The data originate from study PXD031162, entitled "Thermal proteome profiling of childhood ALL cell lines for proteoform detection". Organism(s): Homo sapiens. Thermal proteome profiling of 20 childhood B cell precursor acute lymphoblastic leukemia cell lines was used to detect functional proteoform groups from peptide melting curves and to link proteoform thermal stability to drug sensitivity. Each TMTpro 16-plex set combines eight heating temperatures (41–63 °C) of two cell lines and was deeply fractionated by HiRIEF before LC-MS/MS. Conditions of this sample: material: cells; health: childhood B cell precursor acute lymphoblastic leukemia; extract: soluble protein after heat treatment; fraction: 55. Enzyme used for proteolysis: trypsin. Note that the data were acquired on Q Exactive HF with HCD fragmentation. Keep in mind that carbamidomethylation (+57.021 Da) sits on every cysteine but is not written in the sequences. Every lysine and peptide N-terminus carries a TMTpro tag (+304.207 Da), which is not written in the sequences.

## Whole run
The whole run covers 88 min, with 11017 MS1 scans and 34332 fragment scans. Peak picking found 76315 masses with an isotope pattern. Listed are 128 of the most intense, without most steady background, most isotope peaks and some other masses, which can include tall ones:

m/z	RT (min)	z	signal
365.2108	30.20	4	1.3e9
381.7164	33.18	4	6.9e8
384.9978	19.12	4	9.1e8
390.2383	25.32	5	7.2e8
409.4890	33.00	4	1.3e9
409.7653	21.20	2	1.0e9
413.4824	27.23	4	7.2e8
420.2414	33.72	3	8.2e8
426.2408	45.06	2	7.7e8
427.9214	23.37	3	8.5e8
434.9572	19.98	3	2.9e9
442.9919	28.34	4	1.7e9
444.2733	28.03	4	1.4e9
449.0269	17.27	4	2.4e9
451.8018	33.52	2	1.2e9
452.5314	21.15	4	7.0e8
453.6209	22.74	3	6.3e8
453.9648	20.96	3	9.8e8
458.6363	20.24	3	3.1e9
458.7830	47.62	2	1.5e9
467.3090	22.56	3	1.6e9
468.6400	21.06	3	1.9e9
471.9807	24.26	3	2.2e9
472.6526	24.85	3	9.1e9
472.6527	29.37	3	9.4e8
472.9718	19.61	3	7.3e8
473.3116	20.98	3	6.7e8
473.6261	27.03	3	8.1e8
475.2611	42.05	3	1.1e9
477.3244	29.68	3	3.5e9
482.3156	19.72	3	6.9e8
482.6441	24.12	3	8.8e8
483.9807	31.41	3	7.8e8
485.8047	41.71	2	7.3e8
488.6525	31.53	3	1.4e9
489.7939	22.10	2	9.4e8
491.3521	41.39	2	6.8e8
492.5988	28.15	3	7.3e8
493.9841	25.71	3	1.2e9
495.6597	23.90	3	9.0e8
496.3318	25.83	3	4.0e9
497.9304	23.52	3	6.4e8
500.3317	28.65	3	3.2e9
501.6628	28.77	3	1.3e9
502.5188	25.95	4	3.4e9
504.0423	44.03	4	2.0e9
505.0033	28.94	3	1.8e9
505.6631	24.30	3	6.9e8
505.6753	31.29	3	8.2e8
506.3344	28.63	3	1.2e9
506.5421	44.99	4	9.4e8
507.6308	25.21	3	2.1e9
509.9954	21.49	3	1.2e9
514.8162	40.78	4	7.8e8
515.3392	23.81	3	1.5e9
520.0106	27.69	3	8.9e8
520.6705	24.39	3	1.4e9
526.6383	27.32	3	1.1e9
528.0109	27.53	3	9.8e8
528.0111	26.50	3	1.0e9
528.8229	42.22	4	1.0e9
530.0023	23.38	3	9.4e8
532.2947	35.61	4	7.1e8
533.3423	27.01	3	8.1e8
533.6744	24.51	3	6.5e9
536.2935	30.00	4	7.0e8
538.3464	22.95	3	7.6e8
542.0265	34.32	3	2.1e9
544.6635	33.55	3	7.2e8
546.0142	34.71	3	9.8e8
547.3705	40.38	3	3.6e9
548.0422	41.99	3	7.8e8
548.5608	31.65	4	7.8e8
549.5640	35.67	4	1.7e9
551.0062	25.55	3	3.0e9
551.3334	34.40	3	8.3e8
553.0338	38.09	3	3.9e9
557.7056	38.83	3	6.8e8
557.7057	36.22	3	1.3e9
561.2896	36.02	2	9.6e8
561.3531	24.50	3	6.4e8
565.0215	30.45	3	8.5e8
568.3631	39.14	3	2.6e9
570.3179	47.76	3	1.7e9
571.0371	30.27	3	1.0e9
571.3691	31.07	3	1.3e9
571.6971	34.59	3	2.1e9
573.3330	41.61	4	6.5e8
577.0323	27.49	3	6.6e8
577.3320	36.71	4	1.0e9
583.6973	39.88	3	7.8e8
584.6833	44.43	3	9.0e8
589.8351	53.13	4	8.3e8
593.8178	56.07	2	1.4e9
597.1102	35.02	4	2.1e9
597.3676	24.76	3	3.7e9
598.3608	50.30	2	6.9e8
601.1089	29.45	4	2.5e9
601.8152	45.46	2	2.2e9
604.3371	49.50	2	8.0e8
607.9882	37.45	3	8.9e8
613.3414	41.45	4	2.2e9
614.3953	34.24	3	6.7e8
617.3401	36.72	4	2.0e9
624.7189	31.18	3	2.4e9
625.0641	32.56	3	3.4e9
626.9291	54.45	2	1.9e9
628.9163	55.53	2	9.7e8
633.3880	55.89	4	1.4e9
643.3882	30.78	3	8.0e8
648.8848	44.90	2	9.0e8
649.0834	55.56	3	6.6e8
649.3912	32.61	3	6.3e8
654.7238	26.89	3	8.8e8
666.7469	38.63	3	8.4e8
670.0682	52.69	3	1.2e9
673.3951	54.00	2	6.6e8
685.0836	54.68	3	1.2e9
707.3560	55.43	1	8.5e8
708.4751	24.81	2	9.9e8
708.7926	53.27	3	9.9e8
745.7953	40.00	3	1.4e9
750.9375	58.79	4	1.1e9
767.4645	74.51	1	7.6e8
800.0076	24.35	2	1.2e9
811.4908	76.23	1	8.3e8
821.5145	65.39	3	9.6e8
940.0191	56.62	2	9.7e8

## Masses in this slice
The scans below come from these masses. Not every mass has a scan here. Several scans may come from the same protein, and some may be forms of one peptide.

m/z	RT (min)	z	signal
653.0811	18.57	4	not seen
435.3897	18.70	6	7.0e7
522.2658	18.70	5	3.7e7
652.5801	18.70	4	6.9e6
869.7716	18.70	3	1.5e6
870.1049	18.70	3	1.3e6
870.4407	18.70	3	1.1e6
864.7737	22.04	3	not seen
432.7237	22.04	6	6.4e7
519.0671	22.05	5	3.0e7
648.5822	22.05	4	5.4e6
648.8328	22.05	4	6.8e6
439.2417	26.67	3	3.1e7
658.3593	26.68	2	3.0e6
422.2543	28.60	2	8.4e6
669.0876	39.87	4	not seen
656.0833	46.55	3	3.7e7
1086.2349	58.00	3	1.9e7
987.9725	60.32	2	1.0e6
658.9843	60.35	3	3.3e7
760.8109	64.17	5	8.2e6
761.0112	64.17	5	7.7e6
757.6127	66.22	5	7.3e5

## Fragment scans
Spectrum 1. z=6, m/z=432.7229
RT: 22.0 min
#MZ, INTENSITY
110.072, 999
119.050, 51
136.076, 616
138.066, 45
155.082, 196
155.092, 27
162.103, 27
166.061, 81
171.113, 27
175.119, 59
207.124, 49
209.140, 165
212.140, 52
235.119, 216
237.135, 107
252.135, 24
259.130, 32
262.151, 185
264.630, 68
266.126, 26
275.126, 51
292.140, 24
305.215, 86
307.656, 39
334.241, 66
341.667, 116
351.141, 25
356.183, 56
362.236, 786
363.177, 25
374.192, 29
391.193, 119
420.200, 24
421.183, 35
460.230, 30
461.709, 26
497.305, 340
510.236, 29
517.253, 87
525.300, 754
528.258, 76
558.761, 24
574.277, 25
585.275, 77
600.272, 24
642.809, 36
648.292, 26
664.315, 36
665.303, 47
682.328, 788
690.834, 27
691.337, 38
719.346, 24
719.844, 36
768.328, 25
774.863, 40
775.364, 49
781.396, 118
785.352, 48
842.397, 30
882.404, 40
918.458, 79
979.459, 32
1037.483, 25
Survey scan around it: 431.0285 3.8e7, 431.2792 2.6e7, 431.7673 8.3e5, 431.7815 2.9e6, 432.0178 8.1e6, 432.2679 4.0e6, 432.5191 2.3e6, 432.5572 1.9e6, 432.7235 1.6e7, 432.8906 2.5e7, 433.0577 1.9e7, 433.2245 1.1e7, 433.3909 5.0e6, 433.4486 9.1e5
What each peak is:
* 175.119 = y1 +R
* 262.151 = y2 +S
* 391.193 = y3 +E
* 528.258 = y4 +H
* 264.630 = y4 2+
* 585.275 = y5 +G
* 682.328 = y6 +P
* 341.667 = y6 2+
* 781.396 = y7 +V
* 918.458 = y8 +H
* 690.834 = y12 2+
* 719.346 = y13 2+ +G
* 362.236 = b1 +G
* 525.300 = b2 +Y
* 664.315 = y6-H2O
* 665.303 = y6-NH3
* 774.863 = y14-NH3 2+
* 334.241 = a1
* 497.305 = a2
* 155.082 = internal GP
* 171.113 = internal LG
* 207.124 = internal PH-CO
* 209.140 = internal HV-CO
* 235.119 = internal PH
* 237.135 = internal HV
* 252.135 = internal GPP
* 266.126 = internal HQ
* 275.126 = internal HH
* 292.140 = internal PGH
* 363.177 = internal PHQ
* 374.192 = internal HHV
* 420.200 = internal PHQG
* 421.183 = internal PGHE
* 460.230 = internal PPHQ
* 517.253 = internal PPHQG
* 600.272 = internal PPMHH
* 110.072 = imm H
* 136.076 = imm Y
* 305.215 = cleaved tag
* 691.337 = y12 2+ iso1
* 719.844 = y13 2+ iso1
* 775.364 = y14-NH3 2+ iso1
Sequences that fit:
  GYLGPPHQGPPMHHVPGHESR (firm, 99%)
Source protein: Cleavage stimulation factor subunit 2 (CSTF2, P33240)

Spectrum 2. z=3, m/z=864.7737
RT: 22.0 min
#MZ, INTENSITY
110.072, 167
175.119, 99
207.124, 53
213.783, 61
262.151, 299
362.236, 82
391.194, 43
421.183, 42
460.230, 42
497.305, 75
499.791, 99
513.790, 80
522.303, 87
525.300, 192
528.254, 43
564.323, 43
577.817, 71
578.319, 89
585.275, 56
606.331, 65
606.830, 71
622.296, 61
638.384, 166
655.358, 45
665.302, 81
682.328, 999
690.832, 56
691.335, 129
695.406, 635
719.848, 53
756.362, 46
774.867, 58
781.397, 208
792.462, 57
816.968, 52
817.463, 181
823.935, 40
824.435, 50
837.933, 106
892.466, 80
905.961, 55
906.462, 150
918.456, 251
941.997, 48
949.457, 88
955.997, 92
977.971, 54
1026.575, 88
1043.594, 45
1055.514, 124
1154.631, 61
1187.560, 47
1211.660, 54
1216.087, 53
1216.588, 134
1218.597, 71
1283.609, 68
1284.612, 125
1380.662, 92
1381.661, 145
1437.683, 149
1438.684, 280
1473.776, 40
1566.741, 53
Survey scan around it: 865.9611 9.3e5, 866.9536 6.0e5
What each peak is:
* 175.119 = y1 +R
* 262.151 = y2 +S
* 391.194 = y3 +E
* 528.254 = y4 +H
* 585.275 = y5 +G
* 682.328 = y6 +P
* 781.397 = y7 +V
* 918.456 = y8 +H
* 1055.514 = y9 +H
* 1283.609 = y11 +PM
* 1380.662 = y12 +P
* 690.832 = y12 2+
* 1437.683 = y13 +G
* 362.236 = b1 +G
* 525.300 = b2 +Y
* 638.384 = b3 +L
* 695.406 = b4 +G
* 792.462 = b5 +P
* 1026.575 = b7 +PH
* 513.790 = b7 2+
* 1154.631 = b8 +Q
* 577.817 = b8 2+
* 1211.660 = b9 +G
* 606.331 = b9 2+
* 905.961 = b14 2+
* 665.302 = y6-NH3
* 774.867 = y14-NH3 2+
* 497.305 = a2
* 421.183 = internal PGHE
* 460.230 = internal PPHQ
* 110.072 = imm H
* 578.319 = b8 2+ iso1
* 606.830 = b9 2+ iso1
* 691.335 = y12 2+ iso1
* 906.462 = b14 2+ iso1
* 1284.612 = y11 iso1
* 1381.661 = y12 iso1
* 1438.684 = y13 iso1
Sequences that fit:
  GYLGPPHQGPPMHHVPGHESR selected as M+1 (firm, 99%)
Source protein: Cleavage stimulation factor subunit 2 (CSTF2, P33240)

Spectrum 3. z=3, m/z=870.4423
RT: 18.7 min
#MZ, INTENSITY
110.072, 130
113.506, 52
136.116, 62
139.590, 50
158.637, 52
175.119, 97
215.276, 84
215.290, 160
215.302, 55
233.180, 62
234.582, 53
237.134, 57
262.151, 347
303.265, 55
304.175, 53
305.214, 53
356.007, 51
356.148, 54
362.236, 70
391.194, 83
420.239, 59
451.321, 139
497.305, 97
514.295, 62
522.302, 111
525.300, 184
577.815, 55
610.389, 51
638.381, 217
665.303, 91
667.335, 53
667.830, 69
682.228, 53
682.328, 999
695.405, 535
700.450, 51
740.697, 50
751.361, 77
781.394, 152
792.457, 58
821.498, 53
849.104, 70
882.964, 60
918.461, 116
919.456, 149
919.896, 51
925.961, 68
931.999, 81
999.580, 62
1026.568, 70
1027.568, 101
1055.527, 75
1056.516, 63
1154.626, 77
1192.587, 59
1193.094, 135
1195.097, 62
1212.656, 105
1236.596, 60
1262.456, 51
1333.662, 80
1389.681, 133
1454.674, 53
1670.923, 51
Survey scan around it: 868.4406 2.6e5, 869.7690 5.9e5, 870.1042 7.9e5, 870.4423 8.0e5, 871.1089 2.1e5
What each peak is:
* 175.119 = y1 +R
* 262.151 = y2 +S
* 391.194 = y3 +E
* 682.328 = y6 +PGH
* 781.394 = y7 +V
* 918.461 = y8 +H
* 362.236 = b1 +G
* 525.300 = b2 +Y
* 638.381 = b3 +L
* 695.405 = b4 +G
* 792.457 = b5 +P
* 1026.568 = b7 +PH
* 1154.626 = b8 +Q
* 577.815 = b8 2+
* 665.303 = y6-NH3
* 1389.681 = y13-CH4SO
* 497.305 = a2
* 610.389 = a3
* 237.134 = internal HV
* 110.072 = imm H
* 305.214 = cleaved tag
* 919.456 = y8 iso1
* 1027.568 = b7 iso1
Sequences that fit:
  GYLGPPHQGPPM(ox)HHVPGHESR selected as M+2 (firm, 98%)
Source protein: Cleavage stimulation factor subunit 2 (CSTF2, P33240)

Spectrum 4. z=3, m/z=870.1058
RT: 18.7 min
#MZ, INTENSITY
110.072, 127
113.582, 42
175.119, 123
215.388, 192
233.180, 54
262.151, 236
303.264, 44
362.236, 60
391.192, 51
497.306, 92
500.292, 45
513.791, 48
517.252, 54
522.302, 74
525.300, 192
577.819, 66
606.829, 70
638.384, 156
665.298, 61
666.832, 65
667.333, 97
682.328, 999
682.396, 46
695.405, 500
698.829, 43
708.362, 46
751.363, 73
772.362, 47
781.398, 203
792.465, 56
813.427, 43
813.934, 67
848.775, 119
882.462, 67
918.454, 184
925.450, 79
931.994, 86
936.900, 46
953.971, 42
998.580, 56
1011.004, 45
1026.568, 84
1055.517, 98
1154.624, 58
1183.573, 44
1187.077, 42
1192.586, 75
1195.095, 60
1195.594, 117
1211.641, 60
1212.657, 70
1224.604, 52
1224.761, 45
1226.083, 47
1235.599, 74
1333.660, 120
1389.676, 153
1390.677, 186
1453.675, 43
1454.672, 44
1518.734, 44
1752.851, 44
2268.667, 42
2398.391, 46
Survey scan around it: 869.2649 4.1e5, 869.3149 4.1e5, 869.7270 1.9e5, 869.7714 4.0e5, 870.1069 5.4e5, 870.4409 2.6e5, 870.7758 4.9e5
What each peak is:
* 175.119 = y1 +R
* 262.151 = y2 +S
* 391.192 = y3 +E
* 682.328 = y6 +PGH
* 781.398 = y7 +V
* 918.454 = y8 +H
* 1055.517 = y9 +H
* 698.829 = y12 2+ +PPM(ox)
* 1453.675 = y13 +G
* 362.236 = b1 +G
* 525.300 = b2 +Y
* 638.384 = b3 +L
* 695.405 = b4 +G
* 792.465 = b5 +P
* 1026.568 = b7 +PH
* 513.791 = b7 2+
* 1154.624 = b8 +Q
* 577.819 = b8 2+
* 1211.641 = b9 +G
* 665.298 = y6-NH3
* 1235.599 = y11-CH4SO
* 666.832 = y12-CH4SO 2+
* 1389.676 = y13-CH4SO
* 497.306 = a2
* 998.580 = a7
* 517.252 = internal PPHQG
* 110.072 = imm H
* 667.333 = y12-CH4SO 2+ iso1
* 1390.677 = y13-CH4SO iso1
* 1454.672 = y13 iso1
Sequences that fit:
  GYLGPPHQGPPM(ox)HHVPGHESR selected as M+1 (firm, 98%)
Source protein: Cleavage stimulation factor subunit 2 (CSTF2, P33240)

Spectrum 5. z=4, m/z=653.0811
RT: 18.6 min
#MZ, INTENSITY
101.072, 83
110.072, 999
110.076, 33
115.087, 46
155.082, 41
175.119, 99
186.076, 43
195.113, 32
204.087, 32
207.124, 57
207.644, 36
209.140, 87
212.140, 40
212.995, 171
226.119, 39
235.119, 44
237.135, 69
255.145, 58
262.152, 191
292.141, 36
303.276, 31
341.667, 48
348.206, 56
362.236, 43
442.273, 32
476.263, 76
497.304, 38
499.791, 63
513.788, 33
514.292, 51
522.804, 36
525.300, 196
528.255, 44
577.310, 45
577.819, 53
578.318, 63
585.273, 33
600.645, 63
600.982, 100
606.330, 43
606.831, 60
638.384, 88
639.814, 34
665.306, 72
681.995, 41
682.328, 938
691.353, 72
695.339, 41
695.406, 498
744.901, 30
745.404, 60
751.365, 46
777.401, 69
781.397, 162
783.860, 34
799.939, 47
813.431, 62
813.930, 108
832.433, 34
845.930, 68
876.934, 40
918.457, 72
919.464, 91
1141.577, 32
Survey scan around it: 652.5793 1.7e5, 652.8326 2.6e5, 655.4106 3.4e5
What each peak is:
* 175.119 = y1 +R
* 262.152 = y2 +S
* 528.255 = y4 +HE
* 585.273 = y5 +G
* 682.328 = y6 +P
* 341.667 = y6 2+
* 781.397 = y7 +V
* 918.457 = y8 +H
* 362.236 = b1 +G
* 525.300 = b2 +Y
* 638.384 = b3 +L
* 695.406 = b4 +G
* 513.788 = b7 2+ +PPH
* 577.819 = b8 2+ +Q
* 606.330 = b9 2+ +G
* 665.306 = y6-NH3
* 497.304 = a2
* 155.082 = internal GP
* 195.113 = internal PP
* 207.124 = internal PH-CO
* 209.140 = internal HV-CO
* 235.119 = internal PH
* 237.135 = internal HV
* 292.141 = internal PGH
* 101.072 = imm Q
* 110.072 = imm H
* 514.292 = b7 2+ iso1
* 578.318 = b8 2+ iso1
* 606.831 = b9 2+ iso1
* 919.464 = y8 iso1
Sequences that fit:
  GYLGPPHQGPPM(ox)HHVPGHESR selected as M+2 (firm, 98%)
Source protein: Cleavage stimulation factor subunit 2 (CSTF2, P33240)

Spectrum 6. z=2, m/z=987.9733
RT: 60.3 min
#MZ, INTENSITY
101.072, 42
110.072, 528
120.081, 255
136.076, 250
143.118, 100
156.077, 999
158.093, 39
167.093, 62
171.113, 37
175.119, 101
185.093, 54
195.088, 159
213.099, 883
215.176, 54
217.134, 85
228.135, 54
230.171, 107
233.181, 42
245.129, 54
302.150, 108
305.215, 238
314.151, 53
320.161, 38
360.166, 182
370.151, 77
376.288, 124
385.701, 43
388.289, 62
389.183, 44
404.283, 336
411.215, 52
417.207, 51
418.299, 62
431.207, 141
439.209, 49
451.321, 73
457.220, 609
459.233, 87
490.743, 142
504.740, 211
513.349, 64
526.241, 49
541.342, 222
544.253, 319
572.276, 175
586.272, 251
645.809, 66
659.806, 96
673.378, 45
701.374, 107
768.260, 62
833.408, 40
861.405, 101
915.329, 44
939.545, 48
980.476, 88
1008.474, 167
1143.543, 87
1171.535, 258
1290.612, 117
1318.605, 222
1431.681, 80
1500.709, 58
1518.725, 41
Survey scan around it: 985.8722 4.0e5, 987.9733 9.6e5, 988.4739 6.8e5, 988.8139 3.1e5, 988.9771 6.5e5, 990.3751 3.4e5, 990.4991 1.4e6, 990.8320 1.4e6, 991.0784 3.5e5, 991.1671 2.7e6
What each peak is:
* 156.077 = y1 +H
* 213.099 = y2 +G
* 360.166 = y3 +F
* 457.220 = y4 +P
* 544.253 = y5 +S
* 404.283 = b1 +V
* 541.342 = b2 +H
* 701.374 = b3 +C
* 861.405 = b4 +C
* 1008.474 = b5 +F
* 1171.535 = b6 +Y
* 586.272 = b6 2+
* 1318.605 = b7 +F
* 659.806 = b7 2+
* 1431.681 = b8 +I
* 1518.725 = b9 +S
* 195.088 = y2-H2O
* 439.209 = y4-H2O
* 526.241 = y5-H2O
* 1500.709 = b9-H2O
* 376.288 = a1
* 513.349 = a2
* 673.378 = a3
* 833.408 = a4
* 980.476 = a5
* 1143.543 = a6
* 1290.612 = a7
* 185.093 = internal SP
* 217.134 = internal PF-CO
* 245.129 = internal PF
* 302.150 = internal PFG
* 389.183 = internal SPFG
* 110.072 = imm H
* 120.081 = imm F
* 136.076 = imm Y
* 305.215 = cleaved tag
Sequences that fit:
  VHCCFYFISPFGH (firm, 99%)
Source protein: Septin-2 (SEPTIN2, Q15019)

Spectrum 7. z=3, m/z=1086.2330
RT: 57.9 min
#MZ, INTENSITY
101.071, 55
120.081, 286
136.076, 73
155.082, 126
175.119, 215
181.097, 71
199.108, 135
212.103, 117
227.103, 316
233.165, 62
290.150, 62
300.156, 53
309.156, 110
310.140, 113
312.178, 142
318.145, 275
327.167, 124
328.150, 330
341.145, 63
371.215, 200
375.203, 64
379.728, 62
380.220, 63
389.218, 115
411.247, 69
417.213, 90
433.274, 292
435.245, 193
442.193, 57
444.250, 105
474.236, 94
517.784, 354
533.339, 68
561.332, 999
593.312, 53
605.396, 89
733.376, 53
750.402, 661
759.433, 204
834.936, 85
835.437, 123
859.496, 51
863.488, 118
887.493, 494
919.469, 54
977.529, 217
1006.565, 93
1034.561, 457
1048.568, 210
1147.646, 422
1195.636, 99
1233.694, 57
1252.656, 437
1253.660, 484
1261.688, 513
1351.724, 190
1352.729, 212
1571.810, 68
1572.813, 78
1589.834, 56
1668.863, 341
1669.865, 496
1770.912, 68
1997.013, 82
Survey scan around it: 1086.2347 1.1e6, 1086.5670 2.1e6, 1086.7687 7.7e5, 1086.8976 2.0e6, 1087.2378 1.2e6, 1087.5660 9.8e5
What each peak is:
* 175.119 = y1 +R
* 312.178 = y2 +H
* 411.247 = y3 +V
* 750.402 = y6 +PNQ
* 863.488 = y7 +L
* 977.529 = y8 +N
* 1048.568 = y9 +A
* 1195.636 = y10 +F
* 1252.656 = y11 +G
* 1351.724 = y12 +V
* 1571.810 = y14 +GY
* 1668.863 = y15 +P
* 834.936 = y15 2+
* 433.274 = b1 +Q
* 561.332 = b2 +Q
* 759.433 = b4 +PT
* 887.493 = b5 +Q
* 1034.561 = b6 +F
* 1147.646 = b7 +I
* 1261.688 = b8 +N
* 733.376 = y6-NH3
* 533.339 = a2
* 859.496 = a5
* 1006.565 = a6
* 1233.694 = a8
* 155.082 = internal PG
* 181.097 = internal PT-H2O
* 199.108 = internal PT
* 212.103 = internal NP
* 227.103 = internal PE
* 309.156 = internal QPT-H2O
* 310.140 = internal PET-H2O
* 318.145 = internal PGY
* 327.167 = internal QPT
* 328.150 = internal PET
* 341.145 = internal NPE
* 375.203 = internal FIN
* 389.218 = internal QFI
* 417.213 = internal PGYV
* 442.193 = internal NPET
* 474.236 = internal PTQF
* 101.071 = imm Q
* 120.081 = imm F
* 136.076 = imm Y
* 835.437 = y15 2+ iso1
* 1253.660 = y11 iso1
* 1352.729 = y12 iso1
* 1572.813 = y14 iso1
* 1669.865 = y15 iso1
Sequences that fit:
  QQPTQFINPETPGYVGFANLPNQVHR (firm, 99%)
Source protein: Septin-2 (SEPTIN2, Q15019)

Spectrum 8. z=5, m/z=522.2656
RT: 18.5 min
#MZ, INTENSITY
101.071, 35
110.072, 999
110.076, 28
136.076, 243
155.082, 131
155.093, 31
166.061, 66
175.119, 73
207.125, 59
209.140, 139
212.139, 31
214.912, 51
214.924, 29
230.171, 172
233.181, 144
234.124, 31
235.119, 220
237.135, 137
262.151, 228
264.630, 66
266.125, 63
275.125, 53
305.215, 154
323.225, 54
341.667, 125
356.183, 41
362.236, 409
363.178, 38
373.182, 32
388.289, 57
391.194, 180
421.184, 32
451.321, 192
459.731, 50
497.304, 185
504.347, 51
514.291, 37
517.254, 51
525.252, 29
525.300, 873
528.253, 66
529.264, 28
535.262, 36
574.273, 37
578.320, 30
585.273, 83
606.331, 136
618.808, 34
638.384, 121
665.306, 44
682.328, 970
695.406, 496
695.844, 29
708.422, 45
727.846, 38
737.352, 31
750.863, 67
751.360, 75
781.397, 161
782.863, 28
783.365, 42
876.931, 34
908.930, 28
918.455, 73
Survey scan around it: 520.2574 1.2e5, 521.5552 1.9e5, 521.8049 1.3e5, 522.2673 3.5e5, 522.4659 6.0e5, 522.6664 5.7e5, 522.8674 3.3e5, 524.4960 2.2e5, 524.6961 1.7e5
Relative to scan 1, this peptide measures about 16.00 Da heavier. Recurring here: that scan's y3, y4, y4 2+, y5, y6, y6 2+, y7 and y8.
What each peak is:
* 175.119 = y1 +R
* 262.151 = y2 +S
* 391.194 = y3 +E
* 528.253 = y4 +H
* 264.630 = y4 2+
* 585.273 = y5 +G
* 682.328 = y6 +P
* 341.667 = y6 2+
* 781.397 = y7 +V
* 918.455 = y8 +H
* 459.731 = y8 2+
* 362.236 = b1 +G
* 525.300 = b2 +Y
* 638.384 = b3 +L
* 695.406 = b4 +G
* 606.331 = b9 2+
* 373.182 = y3-H2O
* 665.306 = y6-NH3
* 782.863 = y14-NH3 2+
* 497.304 = a2
* 155.082 = internal GP
* 207.125 = internal PH-CO
* 209.140 = internal HV-CO
* 235.119 = internal PH
* 237.135 = internal HV
* 266.125 = internal HQ
* 275.125 = internal HH
* 363.178 = internal PHQ
* 421.184 = internal PGHE
* 517.254 = internal PPHQG
* 101.071 = imm Q
* 110.072 = imm H
* 136.076 = imm Y
* 305.215 = cleaved tag
* 783.365 = y14-NH3 2+ iso1
Sequences that fit:
  GYLGPPHQGPPM(ox)HHVPGHESR (firm, 99%)
Source protein: Cleavage stimulation factor subunit 2 (CSTF2, P33240)

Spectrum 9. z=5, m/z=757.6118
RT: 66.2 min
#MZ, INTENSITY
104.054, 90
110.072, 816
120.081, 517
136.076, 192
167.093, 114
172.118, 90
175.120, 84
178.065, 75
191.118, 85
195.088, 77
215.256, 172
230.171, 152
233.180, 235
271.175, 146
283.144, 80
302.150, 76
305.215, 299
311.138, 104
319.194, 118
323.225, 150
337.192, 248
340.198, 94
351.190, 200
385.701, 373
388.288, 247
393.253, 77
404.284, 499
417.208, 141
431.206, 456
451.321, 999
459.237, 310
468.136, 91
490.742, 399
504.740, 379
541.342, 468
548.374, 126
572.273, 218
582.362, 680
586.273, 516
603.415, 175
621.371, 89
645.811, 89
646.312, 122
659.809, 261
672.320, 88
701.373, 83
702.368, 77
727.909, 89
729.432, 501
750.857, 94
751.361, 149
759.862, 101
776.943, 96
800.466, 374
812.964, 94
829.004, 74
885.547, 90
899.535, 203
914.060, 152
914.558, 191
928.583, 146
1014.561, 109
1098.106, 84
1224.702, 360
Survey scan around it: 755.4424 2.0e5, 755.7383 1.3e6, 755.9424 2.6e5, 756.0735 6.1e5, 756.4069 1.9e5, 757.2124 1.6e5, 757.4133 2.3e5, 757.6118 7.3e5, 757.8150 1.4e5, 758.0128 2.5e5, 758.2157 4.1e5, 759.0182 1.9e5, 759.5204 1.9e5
What each peak is:
* 451.321 = y1 +K
* 582.362 = y2 +M
* 729.432 = y3 +F
* 800.466 = y4 +A
* 899.535 = y5 +V
* 1014.561 = y6 +D
* 1224.702 = y8 +PL
* 829.004 = y9 2+ +K
* 885.547 = y10 2+ +L
* 914.060 = y11 2+ +G
* 404.284 = b1 +V
* 541.342 = b2 +H
* 271.175 = b2 2+
* 701.373 = b3 +C
* 351.190 = b3 2+
* 431.206 = b4 2+ +C
* 504.740 = b5 2+ +F
* 586.273 = b6 2+ +Y
* 659.809 = b7 2+ +F
* 759.862 = b9 2+ +IS
* 750.857 = b9-H2O 2+
* 167.093 = internal GH-CO
* 195.088 = internal GH
* 283.144 = internal FY-CO
* 302.150 = internal PFG
* 311.138 = internal FY
* 468.136 = internal CCF
* 603.415 = internal GLK
* 104.054 = imm M
* 110.072 = imm H
* 120.081 = imm F
* 136.076 = imm Y
* 305.215 = cleaved tag
* 751.361 = b9-H2O 2+ iso1
* 914.558 = y11 2+ iso1
Sequences that fit:
  VHCCFYFISPFGHGLKPLDVAFMK selected as M+1 (firm, 99%)
Source protein: Septin-2 (SEPTIN2, Q15019)

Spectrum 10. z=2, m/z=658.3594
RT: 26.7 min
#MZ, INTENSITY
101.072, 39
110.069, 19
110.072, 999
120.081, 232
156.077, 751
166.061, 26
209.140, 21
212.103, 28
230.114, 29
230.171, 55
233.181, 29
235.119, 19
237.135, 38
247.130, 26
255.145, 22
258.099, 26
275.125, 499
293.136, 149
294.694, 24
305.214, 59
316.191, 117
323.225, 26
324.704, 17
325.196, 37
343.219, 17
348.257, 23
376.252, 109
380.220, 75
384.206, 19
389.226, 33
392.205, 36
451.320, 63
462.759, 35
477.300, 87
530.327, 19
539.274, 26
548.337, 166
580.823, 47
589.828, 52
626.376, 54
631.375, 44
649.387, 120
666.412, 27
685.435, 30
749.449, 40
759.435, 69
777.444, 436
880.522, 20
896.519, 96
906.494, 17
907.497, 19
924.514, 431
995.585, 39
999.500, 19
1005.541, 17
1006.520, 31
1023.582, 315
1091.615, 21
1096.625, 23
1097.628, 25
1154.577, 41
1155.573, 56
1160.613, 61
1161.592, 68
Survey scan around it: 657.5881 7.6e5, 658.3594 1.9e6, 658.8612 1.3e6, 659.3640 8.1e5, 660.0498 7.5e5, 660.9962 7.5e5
What each peak is:
* 156.077 = y1 +H
* 293.136 = y2 +H
* 392.205 = y3 +V
* 539.274 = y4 +F
* 376.252 = b1 +A
* 477.300 = b2 +T
* 548.337 = b3 +A
* 649.387 = b4 +T
* 777.444 = b5 +Q
* 924.514 = b6 +F
* 1023.582 = b7 +V
* 580.823 = b8 2+ +H
* 275.125 = y2-H2O
* 530.327 = b3-H2O
* 631.375 = b4-H2O
* 759.435 = b5-H2O
* 906.494 = b6-H2O
* 348.257 = a1
* 749.449 = a5
* 896.519 = a6
* 995.585 = a7
* 209.140 = internal VH-CO
* 212.103 = internal TQ-H2O
* 230.114 = internal TQ
* 237.135 = internal VH
* 384.206 = internal FVH
* 101.072 = imm Q
* 110.072 = imm H
* 120.081 = imm F
* 305.214 = cleaved tag
* 907.497 = b6-H2O iso1
Sequences that fit:
  ATATQFVHH (firm, 99%)
Source protein: Ras GTPase-activating protein 1 (RASA1, P20936)

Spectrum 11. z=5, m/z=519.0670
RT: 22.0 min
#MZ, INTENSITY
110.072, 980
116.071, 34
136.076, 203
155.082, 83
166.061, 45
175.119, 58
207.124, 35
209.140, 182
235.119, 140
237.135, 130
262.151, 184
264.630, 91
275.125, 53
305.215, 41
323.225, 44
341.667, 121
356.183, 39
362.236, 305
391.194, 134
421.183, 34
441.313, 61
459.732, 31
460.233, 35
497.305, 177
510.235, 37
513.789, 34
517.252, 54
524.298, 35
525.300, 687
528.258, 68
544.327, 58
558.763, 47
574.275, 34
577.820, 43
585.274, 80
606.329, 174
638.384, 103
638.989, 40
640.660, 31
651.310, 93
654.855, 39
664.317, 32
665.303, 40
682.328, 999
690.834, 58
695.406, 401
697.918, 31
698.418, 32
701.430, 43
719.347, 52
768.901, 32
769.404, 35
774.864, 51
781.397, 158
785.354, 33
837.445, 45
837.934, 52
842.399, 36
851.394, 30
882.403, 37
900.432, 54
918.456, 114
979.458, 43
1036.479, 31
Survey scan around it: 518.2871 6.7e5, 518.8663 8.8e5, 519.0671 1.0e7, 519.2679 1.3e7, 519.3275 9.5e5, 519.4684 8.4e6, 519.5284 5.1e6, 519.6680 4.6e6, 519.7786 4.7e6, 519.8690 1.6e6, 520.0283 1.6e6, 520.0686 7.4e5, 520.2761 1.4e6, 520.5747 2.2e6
The same neutral mass as scan 1, in a different charge state and at about the same time. Shared peaks include that scan's y4 2+, y5, y6, y6 2+, y7, y8, y12 2+ and y13 2+.
What each peak is:
* 175.119 = y1 +R
* 262.151 = y2 +S
* 391.194 = y3 +E
* 528.258 = y4 +H
* 264.630 = y4 2+
* 585.274 = y5 +G
* 682.328 = y6 +P
* 341.667 = y6 2+
* 781.397 = y7 +V
* 918.456 = y8 +H
* 459.732 = y8 2+
* 690.834 = y12 2+
* 719.347 = y13 2+ +G
* 900.432 = y16 2+ +PHQ
* 362.236 = b1 +G
* 525.300 = b2 +Y
* 638.384 = b3 +L
* 695.406 = b4 +G
* 513.789 = b7 2+ +PPH
* 577.820 = b8 2+ +Q
* 606.329 = b9 2+ +G
* 654.855 = b10 2+ +P
* 768.901 = b12 2+ +PM
* 664.317 = y6-H2O
* 665.303 = y6-NH3
* 774.864 = y14-NH3 2+
* 497.305 = a2
* 155.082 = internal GP
* 207.124 = internal PH-CO
* 209.140 = internal HV-CO
* 235.119 = internal PH
* 237.135 = internal HV
* 275.125 = internal HH
* 421.183 = internal PGHE
* 460.233 = internal PPHQ
* 517.252 = internal PPHQG
* 110.072 = imm H
* 136.076 = imm Y
* 305.215 = cleaved tag
* 769.404 = b12 2+ iso1
Sequences that fit:
  GYLGPPHQGPPMHHVPGHESR (firm, 99%)
Source protein: Cleavage stimulation factor subunit 2 (CSTF2, P33240)

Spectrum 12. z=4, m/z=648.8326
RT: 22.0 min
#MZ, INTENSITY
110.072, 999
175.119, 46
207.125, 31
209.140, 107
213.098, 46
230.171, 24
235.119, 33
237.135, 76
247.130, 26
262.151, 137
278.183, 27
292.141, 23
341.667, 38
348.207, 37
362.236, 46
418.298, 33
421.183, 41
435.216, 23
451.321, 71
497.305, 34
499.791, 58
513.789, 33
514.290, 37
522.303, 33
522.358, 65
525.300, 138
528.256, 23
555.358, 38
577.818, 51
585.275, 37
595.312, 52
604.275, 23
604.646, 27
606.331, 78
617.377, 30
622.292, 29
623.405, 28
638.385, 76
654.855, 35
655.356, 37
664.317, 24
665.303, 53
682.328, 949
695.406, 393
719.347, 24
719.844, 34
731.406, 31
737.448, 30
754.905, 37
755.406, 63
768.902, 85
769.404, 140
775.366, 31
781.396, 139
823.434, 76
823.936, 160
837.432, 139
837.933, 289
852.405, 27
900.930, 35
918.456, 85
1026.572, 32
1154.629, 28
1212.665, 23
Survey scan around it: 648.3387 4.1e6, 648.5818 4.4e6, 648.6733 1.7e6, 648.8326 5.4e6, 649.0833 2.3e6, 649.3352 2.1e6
What each peak is:
* 175.119 = y1 +R
* 262.151 = y2 +S
* 528.256 = y4 +HE
* 585.275 = y5 +G
* 682.328 = y6 +P
* 341.667 = y6 2+
* 781.396 = y7 +V
* 918.456 = y8 +H
* 719.347 = y13 2+
* 362.236 = b1 +G
* 525.300 = b2 +Y
* 638.385 = b3 +L
* 695.406 = b4 +G
* 1026.572 = b7 +PPH
* 513.789 = b7 2+
* 1154.629 = b8 +Q
* 577.818 = b8 2+
* 606.331 = b9 2+ +G
* 654.855 = b10 2+ +P
* 768.902 = b12 2+ +PM
* 837.432 = b13 2+ +H
* 664.317 = y6-H2O
* 665.303 = y6-NH3
* 497.305 = a2
* 207.125 = internal PH-CO
* 209.140 = internal HV-CO
* 235.119 = internal PH
* 237.135 = internal HV
* 292.141 = internal PGH
* 421.183 = internal PGHE
* 110.072 = imm H
* 514.290 = b7 2+ iso1
* 655.356 = b10 2+ iso1
* 719.844 = y13 2+ iso1
* 769.404 = b12 2+ iso1
* 837.933 = b13 2+ iso1
Sequences that fit:
  GYLGPPHQGPPMHHVPGHESR selected as M+1 (firm, 99%)
Source protein: Cleavage stimulation factor subunit 2 (CSTF2, P33240)

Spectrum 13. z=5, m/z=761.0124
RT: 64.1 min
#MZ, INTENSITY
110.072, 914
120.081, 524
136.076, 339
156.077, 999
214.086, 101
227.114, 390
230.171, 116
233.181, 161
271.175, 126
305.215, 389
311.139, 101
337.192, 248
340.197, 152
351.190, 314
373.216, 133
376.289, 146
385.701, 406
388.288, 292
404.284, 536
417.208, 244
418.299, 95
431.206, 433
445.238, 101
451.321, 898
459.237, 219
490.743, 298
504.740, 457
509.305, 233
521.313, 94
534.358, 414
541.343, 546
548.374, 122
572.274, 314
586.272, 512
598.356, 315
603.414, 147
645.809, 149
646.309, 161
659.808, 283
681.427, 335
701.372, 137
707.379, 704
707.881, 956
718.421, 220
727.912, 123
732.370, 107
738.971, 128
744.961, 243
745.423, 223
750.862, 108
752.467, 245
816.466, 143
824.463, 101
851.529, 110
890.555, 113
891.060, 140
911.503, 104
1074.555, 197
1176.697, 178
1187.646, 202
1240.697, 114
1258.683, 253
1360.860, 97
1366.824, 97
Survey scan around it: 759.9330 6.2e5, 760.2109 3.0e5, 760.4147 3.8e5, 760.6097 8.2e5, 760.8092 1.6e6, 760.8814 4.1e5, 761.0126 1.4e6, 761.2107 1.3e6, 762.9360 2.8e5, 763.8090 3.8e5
What each peak is:
* 451.321 = y1 +K
* 598.356 = y2 +M(ox)
* 745.423 = y3 +F
* 373.216 = y3 2+
* 816.466 = y4 +A
* 1240.697 = y8
* 404.284 = b1 +V
* 541.343 = b2 +H
* 271.175 = b2 2+
* 701.372 = b3 +C
* 351.190 = b3 2+
* 431.206 = b4 2+ +C
* 504.740 = b5 2+ +F
* 586.272 = b6 2+ +Y
* 659.808 = b7 2+ +F
* 534.358 = y2-CH4SO
* 681.427 = y3-CH4SO
* 752.467 = y4-CH4SO
* 851.529 = y5-CH4SO
* 1176.697 = y8-CH4SO
* 750.862 = b9-H2O 2+
* 376.289 = a1
* 311.139 = internal FY
* 603.414 = internal GLK
* 110.072 = imm H
* 120.081 = imm F
* 136.076 = imm Y
* 305.215 = cleaved tag
Sequences that fit:
  VHCCFYFISPFGHGLKPLDVAFM(ox)K selected as M+2 (firm, 99%)
Source protein: Septin-2 (SEPTIN2, Q15019)

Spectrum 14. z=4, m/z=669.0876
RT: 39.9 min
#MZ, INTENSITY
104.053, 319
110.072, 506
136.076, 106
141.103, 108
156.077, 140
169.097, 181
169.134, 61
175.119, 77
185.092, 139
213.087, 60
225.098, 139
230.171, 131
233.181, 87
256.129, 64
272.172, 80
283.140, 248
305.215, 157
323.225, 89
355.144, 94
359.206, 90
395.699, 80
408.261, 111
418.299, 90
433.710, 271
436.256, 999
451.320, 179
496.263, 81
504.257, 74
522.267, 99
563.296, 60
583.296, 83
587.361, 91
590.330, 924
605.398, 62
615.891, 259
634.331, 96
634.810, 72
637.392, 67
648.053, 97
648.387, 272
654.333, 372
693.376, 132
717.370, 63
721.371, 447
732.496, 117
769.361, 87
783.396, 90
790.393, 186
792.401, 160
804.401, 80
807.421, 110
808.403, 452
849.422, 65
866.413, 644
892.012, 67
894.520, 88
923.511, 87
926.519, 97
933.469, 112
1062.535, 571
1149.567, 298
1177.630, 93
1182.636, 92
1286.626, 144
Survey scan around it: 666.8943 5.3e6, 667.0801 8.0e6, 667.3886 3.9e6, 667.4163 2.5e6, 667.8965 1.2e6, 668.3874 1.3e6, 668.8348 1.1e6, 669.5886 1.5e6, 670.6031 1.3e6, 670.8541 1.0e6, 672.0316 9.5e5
What each peak is:
* 175.119 = y1 +R
* 272.172 = y2 +P
* 359.206 = y3 +S
* 496.263 = y4 +H
* 583.296 = y5 +S
* 654.333 = y6 +A
* 769.361 = y7 +D
* 866.413 = y8 +P
* 433.710 = y8 2+
* 1062.535 = y10 +PV
* 1149.567 = y11 +S
* 1286.626 = y12 +H
* 792.401 = y15 2+ +PSL
* 849.422 = y16 2+ +N
* 933.469 = y18 2+ +PA
* 436.256 = b1 +M
* 590.330 = b3 +PG
* 721.371 = b4 +M
* 808.403 = b5 +S
* 634.810 = y12-H2O 2+
* 783.396 = y15-H2O 2+
* 790.393 = b5-H2O
* 408.261 = a1
* 693.376 = a4
* 141.103 = internal PA-CO
* 169.097 = internal PA
* 185.092 = internal SP
* 213.087 = internal PD
* 225.098 = internal HS
* 256.129 = internal SPA
* 283.140 = internal PAN
* 522.267 = internal PSLHS
* 104.053 = imm M
* 110.072 = imm H
* 305.215 = cleaved tag
Sequences that fit:
  MPGMSPANPSLHSPVPDASHSPR (firm, 99%)
Source protein: Mediator of RNA polymerase II transcription subunit 14 (MED14, O60244)

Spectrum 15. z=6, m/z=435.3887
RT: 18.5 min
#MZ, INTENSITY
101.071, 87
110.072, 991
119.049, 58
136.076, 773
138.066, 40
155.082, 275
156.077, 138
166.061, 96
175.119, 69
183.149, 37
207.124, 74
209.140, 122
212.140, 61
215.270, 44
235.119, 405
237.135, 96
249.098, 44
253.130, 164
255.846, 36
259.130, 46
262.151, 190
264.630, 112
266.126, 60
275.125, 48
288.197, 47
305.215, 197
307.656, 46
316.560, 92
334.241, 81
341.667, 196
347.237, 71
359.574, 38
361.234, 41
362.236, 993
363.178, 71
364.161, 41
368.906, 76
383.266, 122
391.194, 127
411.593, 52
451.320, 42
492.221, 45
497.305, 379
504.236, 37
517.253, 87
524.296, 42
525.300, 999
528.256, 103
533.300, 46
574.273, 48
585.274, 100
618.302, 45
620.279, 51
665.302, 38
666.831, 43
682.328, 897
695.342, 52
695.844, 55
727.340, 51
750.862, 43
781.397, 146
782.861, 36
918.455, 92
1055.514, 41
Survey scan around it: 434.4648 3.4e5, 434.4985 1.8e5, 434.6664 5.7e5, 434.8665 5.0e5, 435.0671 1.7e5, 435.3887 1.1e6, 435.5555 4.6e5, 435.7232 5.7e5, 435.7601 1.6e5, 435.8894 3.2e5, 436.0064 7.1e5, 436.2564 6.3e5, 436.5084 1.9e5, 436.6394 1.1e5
Same neutral mass as scan 8, in a different charge state and at about the same time. Recurring here: that scan's y3, y4, y4 2+, y5, y6, y6 2+, y7 and y8.
What each peak is:
* 175.119 = y1 +R
* 262.151 = y2 +S
* 391.194 = y3 +E
* 528.256 = y4 +H
* 264.630 = y4 2+
* 585.274 = y5 +G
* 682.328 = y6 +P
* 341.667 = y6 2+
* 781.397 = y7 +V
* 918.455 = y8 +H
* 1055.514 = y9 +H
* 727.340 = y13 2+
* 362.236 = b1 +G
* 525.300 = b2 +Y
* 665.302 = y6-NH3
* 695.342 = y13-CH4SO 2+
* 782.861 = y14-NH3 2+
* 334.241 = a1
* 497.305 = a2
* 155.082 = internal GP
* 207.124 = internal PH-CO
* 209.140 = internal HV-CO
* 235.119 = internal PH
* 237.135 = internal HV
* 266.126 = internal HQ
* 275.125 = internal HH
* 363.178 = internal PHQ
* 517.253 = internal PPHQG
* 101.071 = imm Q
* 110.072 = imm H
* 136.076 = imm Y
* 305.215 = cleaved tag
* 695.844 = y13-CH4SO 2+ iso1
Sequences that fit:
  GYLGPPHQGPPM(ox)HHVPGHESR (firm, 99%)
Source protein: Cleavage stimulation factor subunit 2 (CSTF2, P33240)

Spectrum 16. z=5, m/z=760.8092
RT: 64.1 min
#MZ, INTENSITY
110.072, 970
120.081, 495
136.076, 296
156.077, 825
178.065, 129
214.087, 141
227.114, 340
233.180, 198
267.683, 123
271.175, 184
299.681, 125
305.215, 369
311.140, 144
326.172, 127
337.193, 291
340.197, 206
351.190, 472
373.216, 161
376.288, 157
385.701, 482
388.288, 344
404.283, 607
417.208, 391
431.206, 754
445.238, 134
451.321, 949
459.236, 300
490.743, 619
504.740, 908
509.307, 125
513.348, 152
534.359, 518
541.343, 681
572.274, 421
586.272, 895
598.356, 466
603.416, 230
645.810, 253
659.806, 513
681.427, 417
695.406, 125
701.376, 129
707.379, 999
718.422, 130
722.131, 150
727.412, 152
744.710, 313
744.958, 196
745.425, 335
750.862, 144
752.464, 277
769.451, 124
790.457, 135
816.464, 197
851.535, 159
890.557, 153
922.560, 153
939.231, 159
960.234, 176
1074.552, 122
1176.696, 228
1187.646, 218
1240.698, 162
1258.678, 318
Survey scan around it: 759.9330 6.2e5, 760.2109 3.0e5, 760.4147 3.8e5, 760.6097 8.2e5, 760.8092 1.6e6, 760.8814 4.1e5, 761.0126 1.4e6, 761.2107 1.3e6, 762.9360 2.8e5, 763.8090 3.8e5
What each peak is:
* 451.321 = y1 +K
* 598.356 = y2 +M(ox)
* 299.681 = y2 2+
* 745.425 = y3 +F
* 373.216 = y3 2+
* 816.464 = y4 +A
* 1240.698 = y8
* 404.283 = b1 +V
* 541.343 = b2 +H
* 271.175 = b2 2+
* 701.376 = b3 +C
* 351.190 = b3 2+
* 431.206 = b4 2+ +C
* 504.740 = b5 2+ +F
* 586.272 = b6 2+ +Y
* 659.806 = b7 2+ +F
* 534.359 = y2-CH4SO
* 267.683 = y2-CH4SO 2+
* 681.427 = y3-CH4SO
* 727.412 = y3-H2O
* 752.464 = y4-CH4SO
* 851.535 = y5-CH4SO
* 1176.696 = y8-CH4SO
* 750.862 = b9-H2O 2+
* 376.288 = a1
* 513.348 = a2
* 311.140 = internal FY
* 326.172 = internal PLD
* 603.416 = internal GLK
* 110.072 = imm H
* 120.081 = imm F
* 136.076 = imm Y
* 305.215 = cleaved tag
Sequences that fit:
  VHCCFYFISPFGHGLKPLDVAFM(ox)K selected as M+1 (firm, 99%)
Source protein: Septin-2 (SEPTIN2, Q15019)

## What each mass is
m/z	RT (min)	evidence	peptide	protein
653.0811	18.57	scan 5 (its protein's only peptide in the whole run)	GYLGPPHQGPPM(ox)HHVPGHESR selected as M+2	CSTF2 (rests on one peptide)
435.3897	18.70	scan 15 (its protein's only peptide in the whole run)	GYLGPPHQGPPM(ox)HHVPGHESR	CSTF2 (rests on one peptide)
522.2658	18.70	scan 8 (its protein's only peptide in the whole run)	GYLGPPHQGPPM(ox)HHVPGHESR	CSTF2 (rests on one peptide)
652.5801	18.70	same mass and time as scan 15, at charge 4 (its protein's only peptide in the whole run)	GYLGPPHQGPPM(ox)HHVPGHESR	CSTF2 (rests on one peptide)
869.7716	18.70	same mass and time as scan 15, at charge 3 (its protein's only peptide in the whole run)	GYLGPPHQGPPM(ox)HHVPGHESR	CSTF2 (rests on one peptide)
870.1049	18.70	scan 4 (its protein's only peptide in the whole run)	GYLGPPHQGPPM(ox)HHVPGHESR selected as M+1	CSTF2 (rests on one peptide)
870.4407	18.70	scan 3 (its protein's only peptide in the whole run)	GYLGPPHQGPPM(ox)HHVPGHESR selected as M+2	CSTF2 (rests on one peptide)
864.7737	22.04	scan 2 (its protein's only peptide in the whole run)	GYLGPPHQGPPMHHVPGHESR selected as M+1	CSTF2 (rests on one peptide)
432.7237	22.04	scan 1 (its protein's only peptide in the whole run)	GYLGPPHQGPPMHHVPGHESR	CSTF2 (rests on one peptide)
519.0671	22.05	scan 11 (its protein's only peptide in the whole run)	GYLGPPHQGPPMHHVPGHESR	CSTF2 (rests on one peptide)
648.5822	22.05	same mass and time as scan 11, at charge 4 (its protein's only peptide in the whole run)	GYLGPPHQGPPMHHVPGHESR	CSTF2 (rests on one peptide)
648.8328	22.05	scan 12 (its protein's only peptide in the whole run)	GYLGPPHQGPPMHHVPGHESR selected as M+1	CSTF2 (rests on one peptide)
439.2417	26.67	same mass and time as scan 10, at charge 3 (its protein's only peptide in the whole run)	ATATQFVHH	RASA1 (rests on one peptide)
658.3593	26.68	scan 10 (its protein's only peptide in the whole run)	ATATQFVHH	RASA1 (rests on one peptide)
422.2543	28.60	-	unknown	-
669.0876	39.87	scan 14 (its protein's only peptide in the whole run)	MPGMSPANPSLHSPVPDASHSPR	MED14 (rests on one peptide)
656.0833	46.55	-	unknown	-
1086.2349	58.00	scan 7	QQPTQFINPETPGYVGFANLPNQVHR	SEPTIN2
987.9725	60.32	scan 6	VHCCFYFISPFGH	SEPTIN2
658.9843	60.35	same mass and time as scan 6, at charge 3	VHCCFYFISPFGH	SEPTIN2
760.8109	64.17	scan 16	VHCCFYFISPFGHGLKPLDVAFM(ox)K selected as M+1	SEPTIN2
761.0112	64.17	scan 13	VHCCFYFISPFGHGLKPLDVAFM(ox)K selected as M+2	SEPTIN2
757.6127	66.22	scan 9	VHCCFYFISPFGHGLKPLDVAFMK selected as M+1	SEPTIN2

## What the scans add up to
- Scans 6, 7, 9, 13 and 16: 3 peptides of Septin-2 (SEPTIN2, Q15019). These scans cover residues 4-29 and 146-169 of its 361 residues.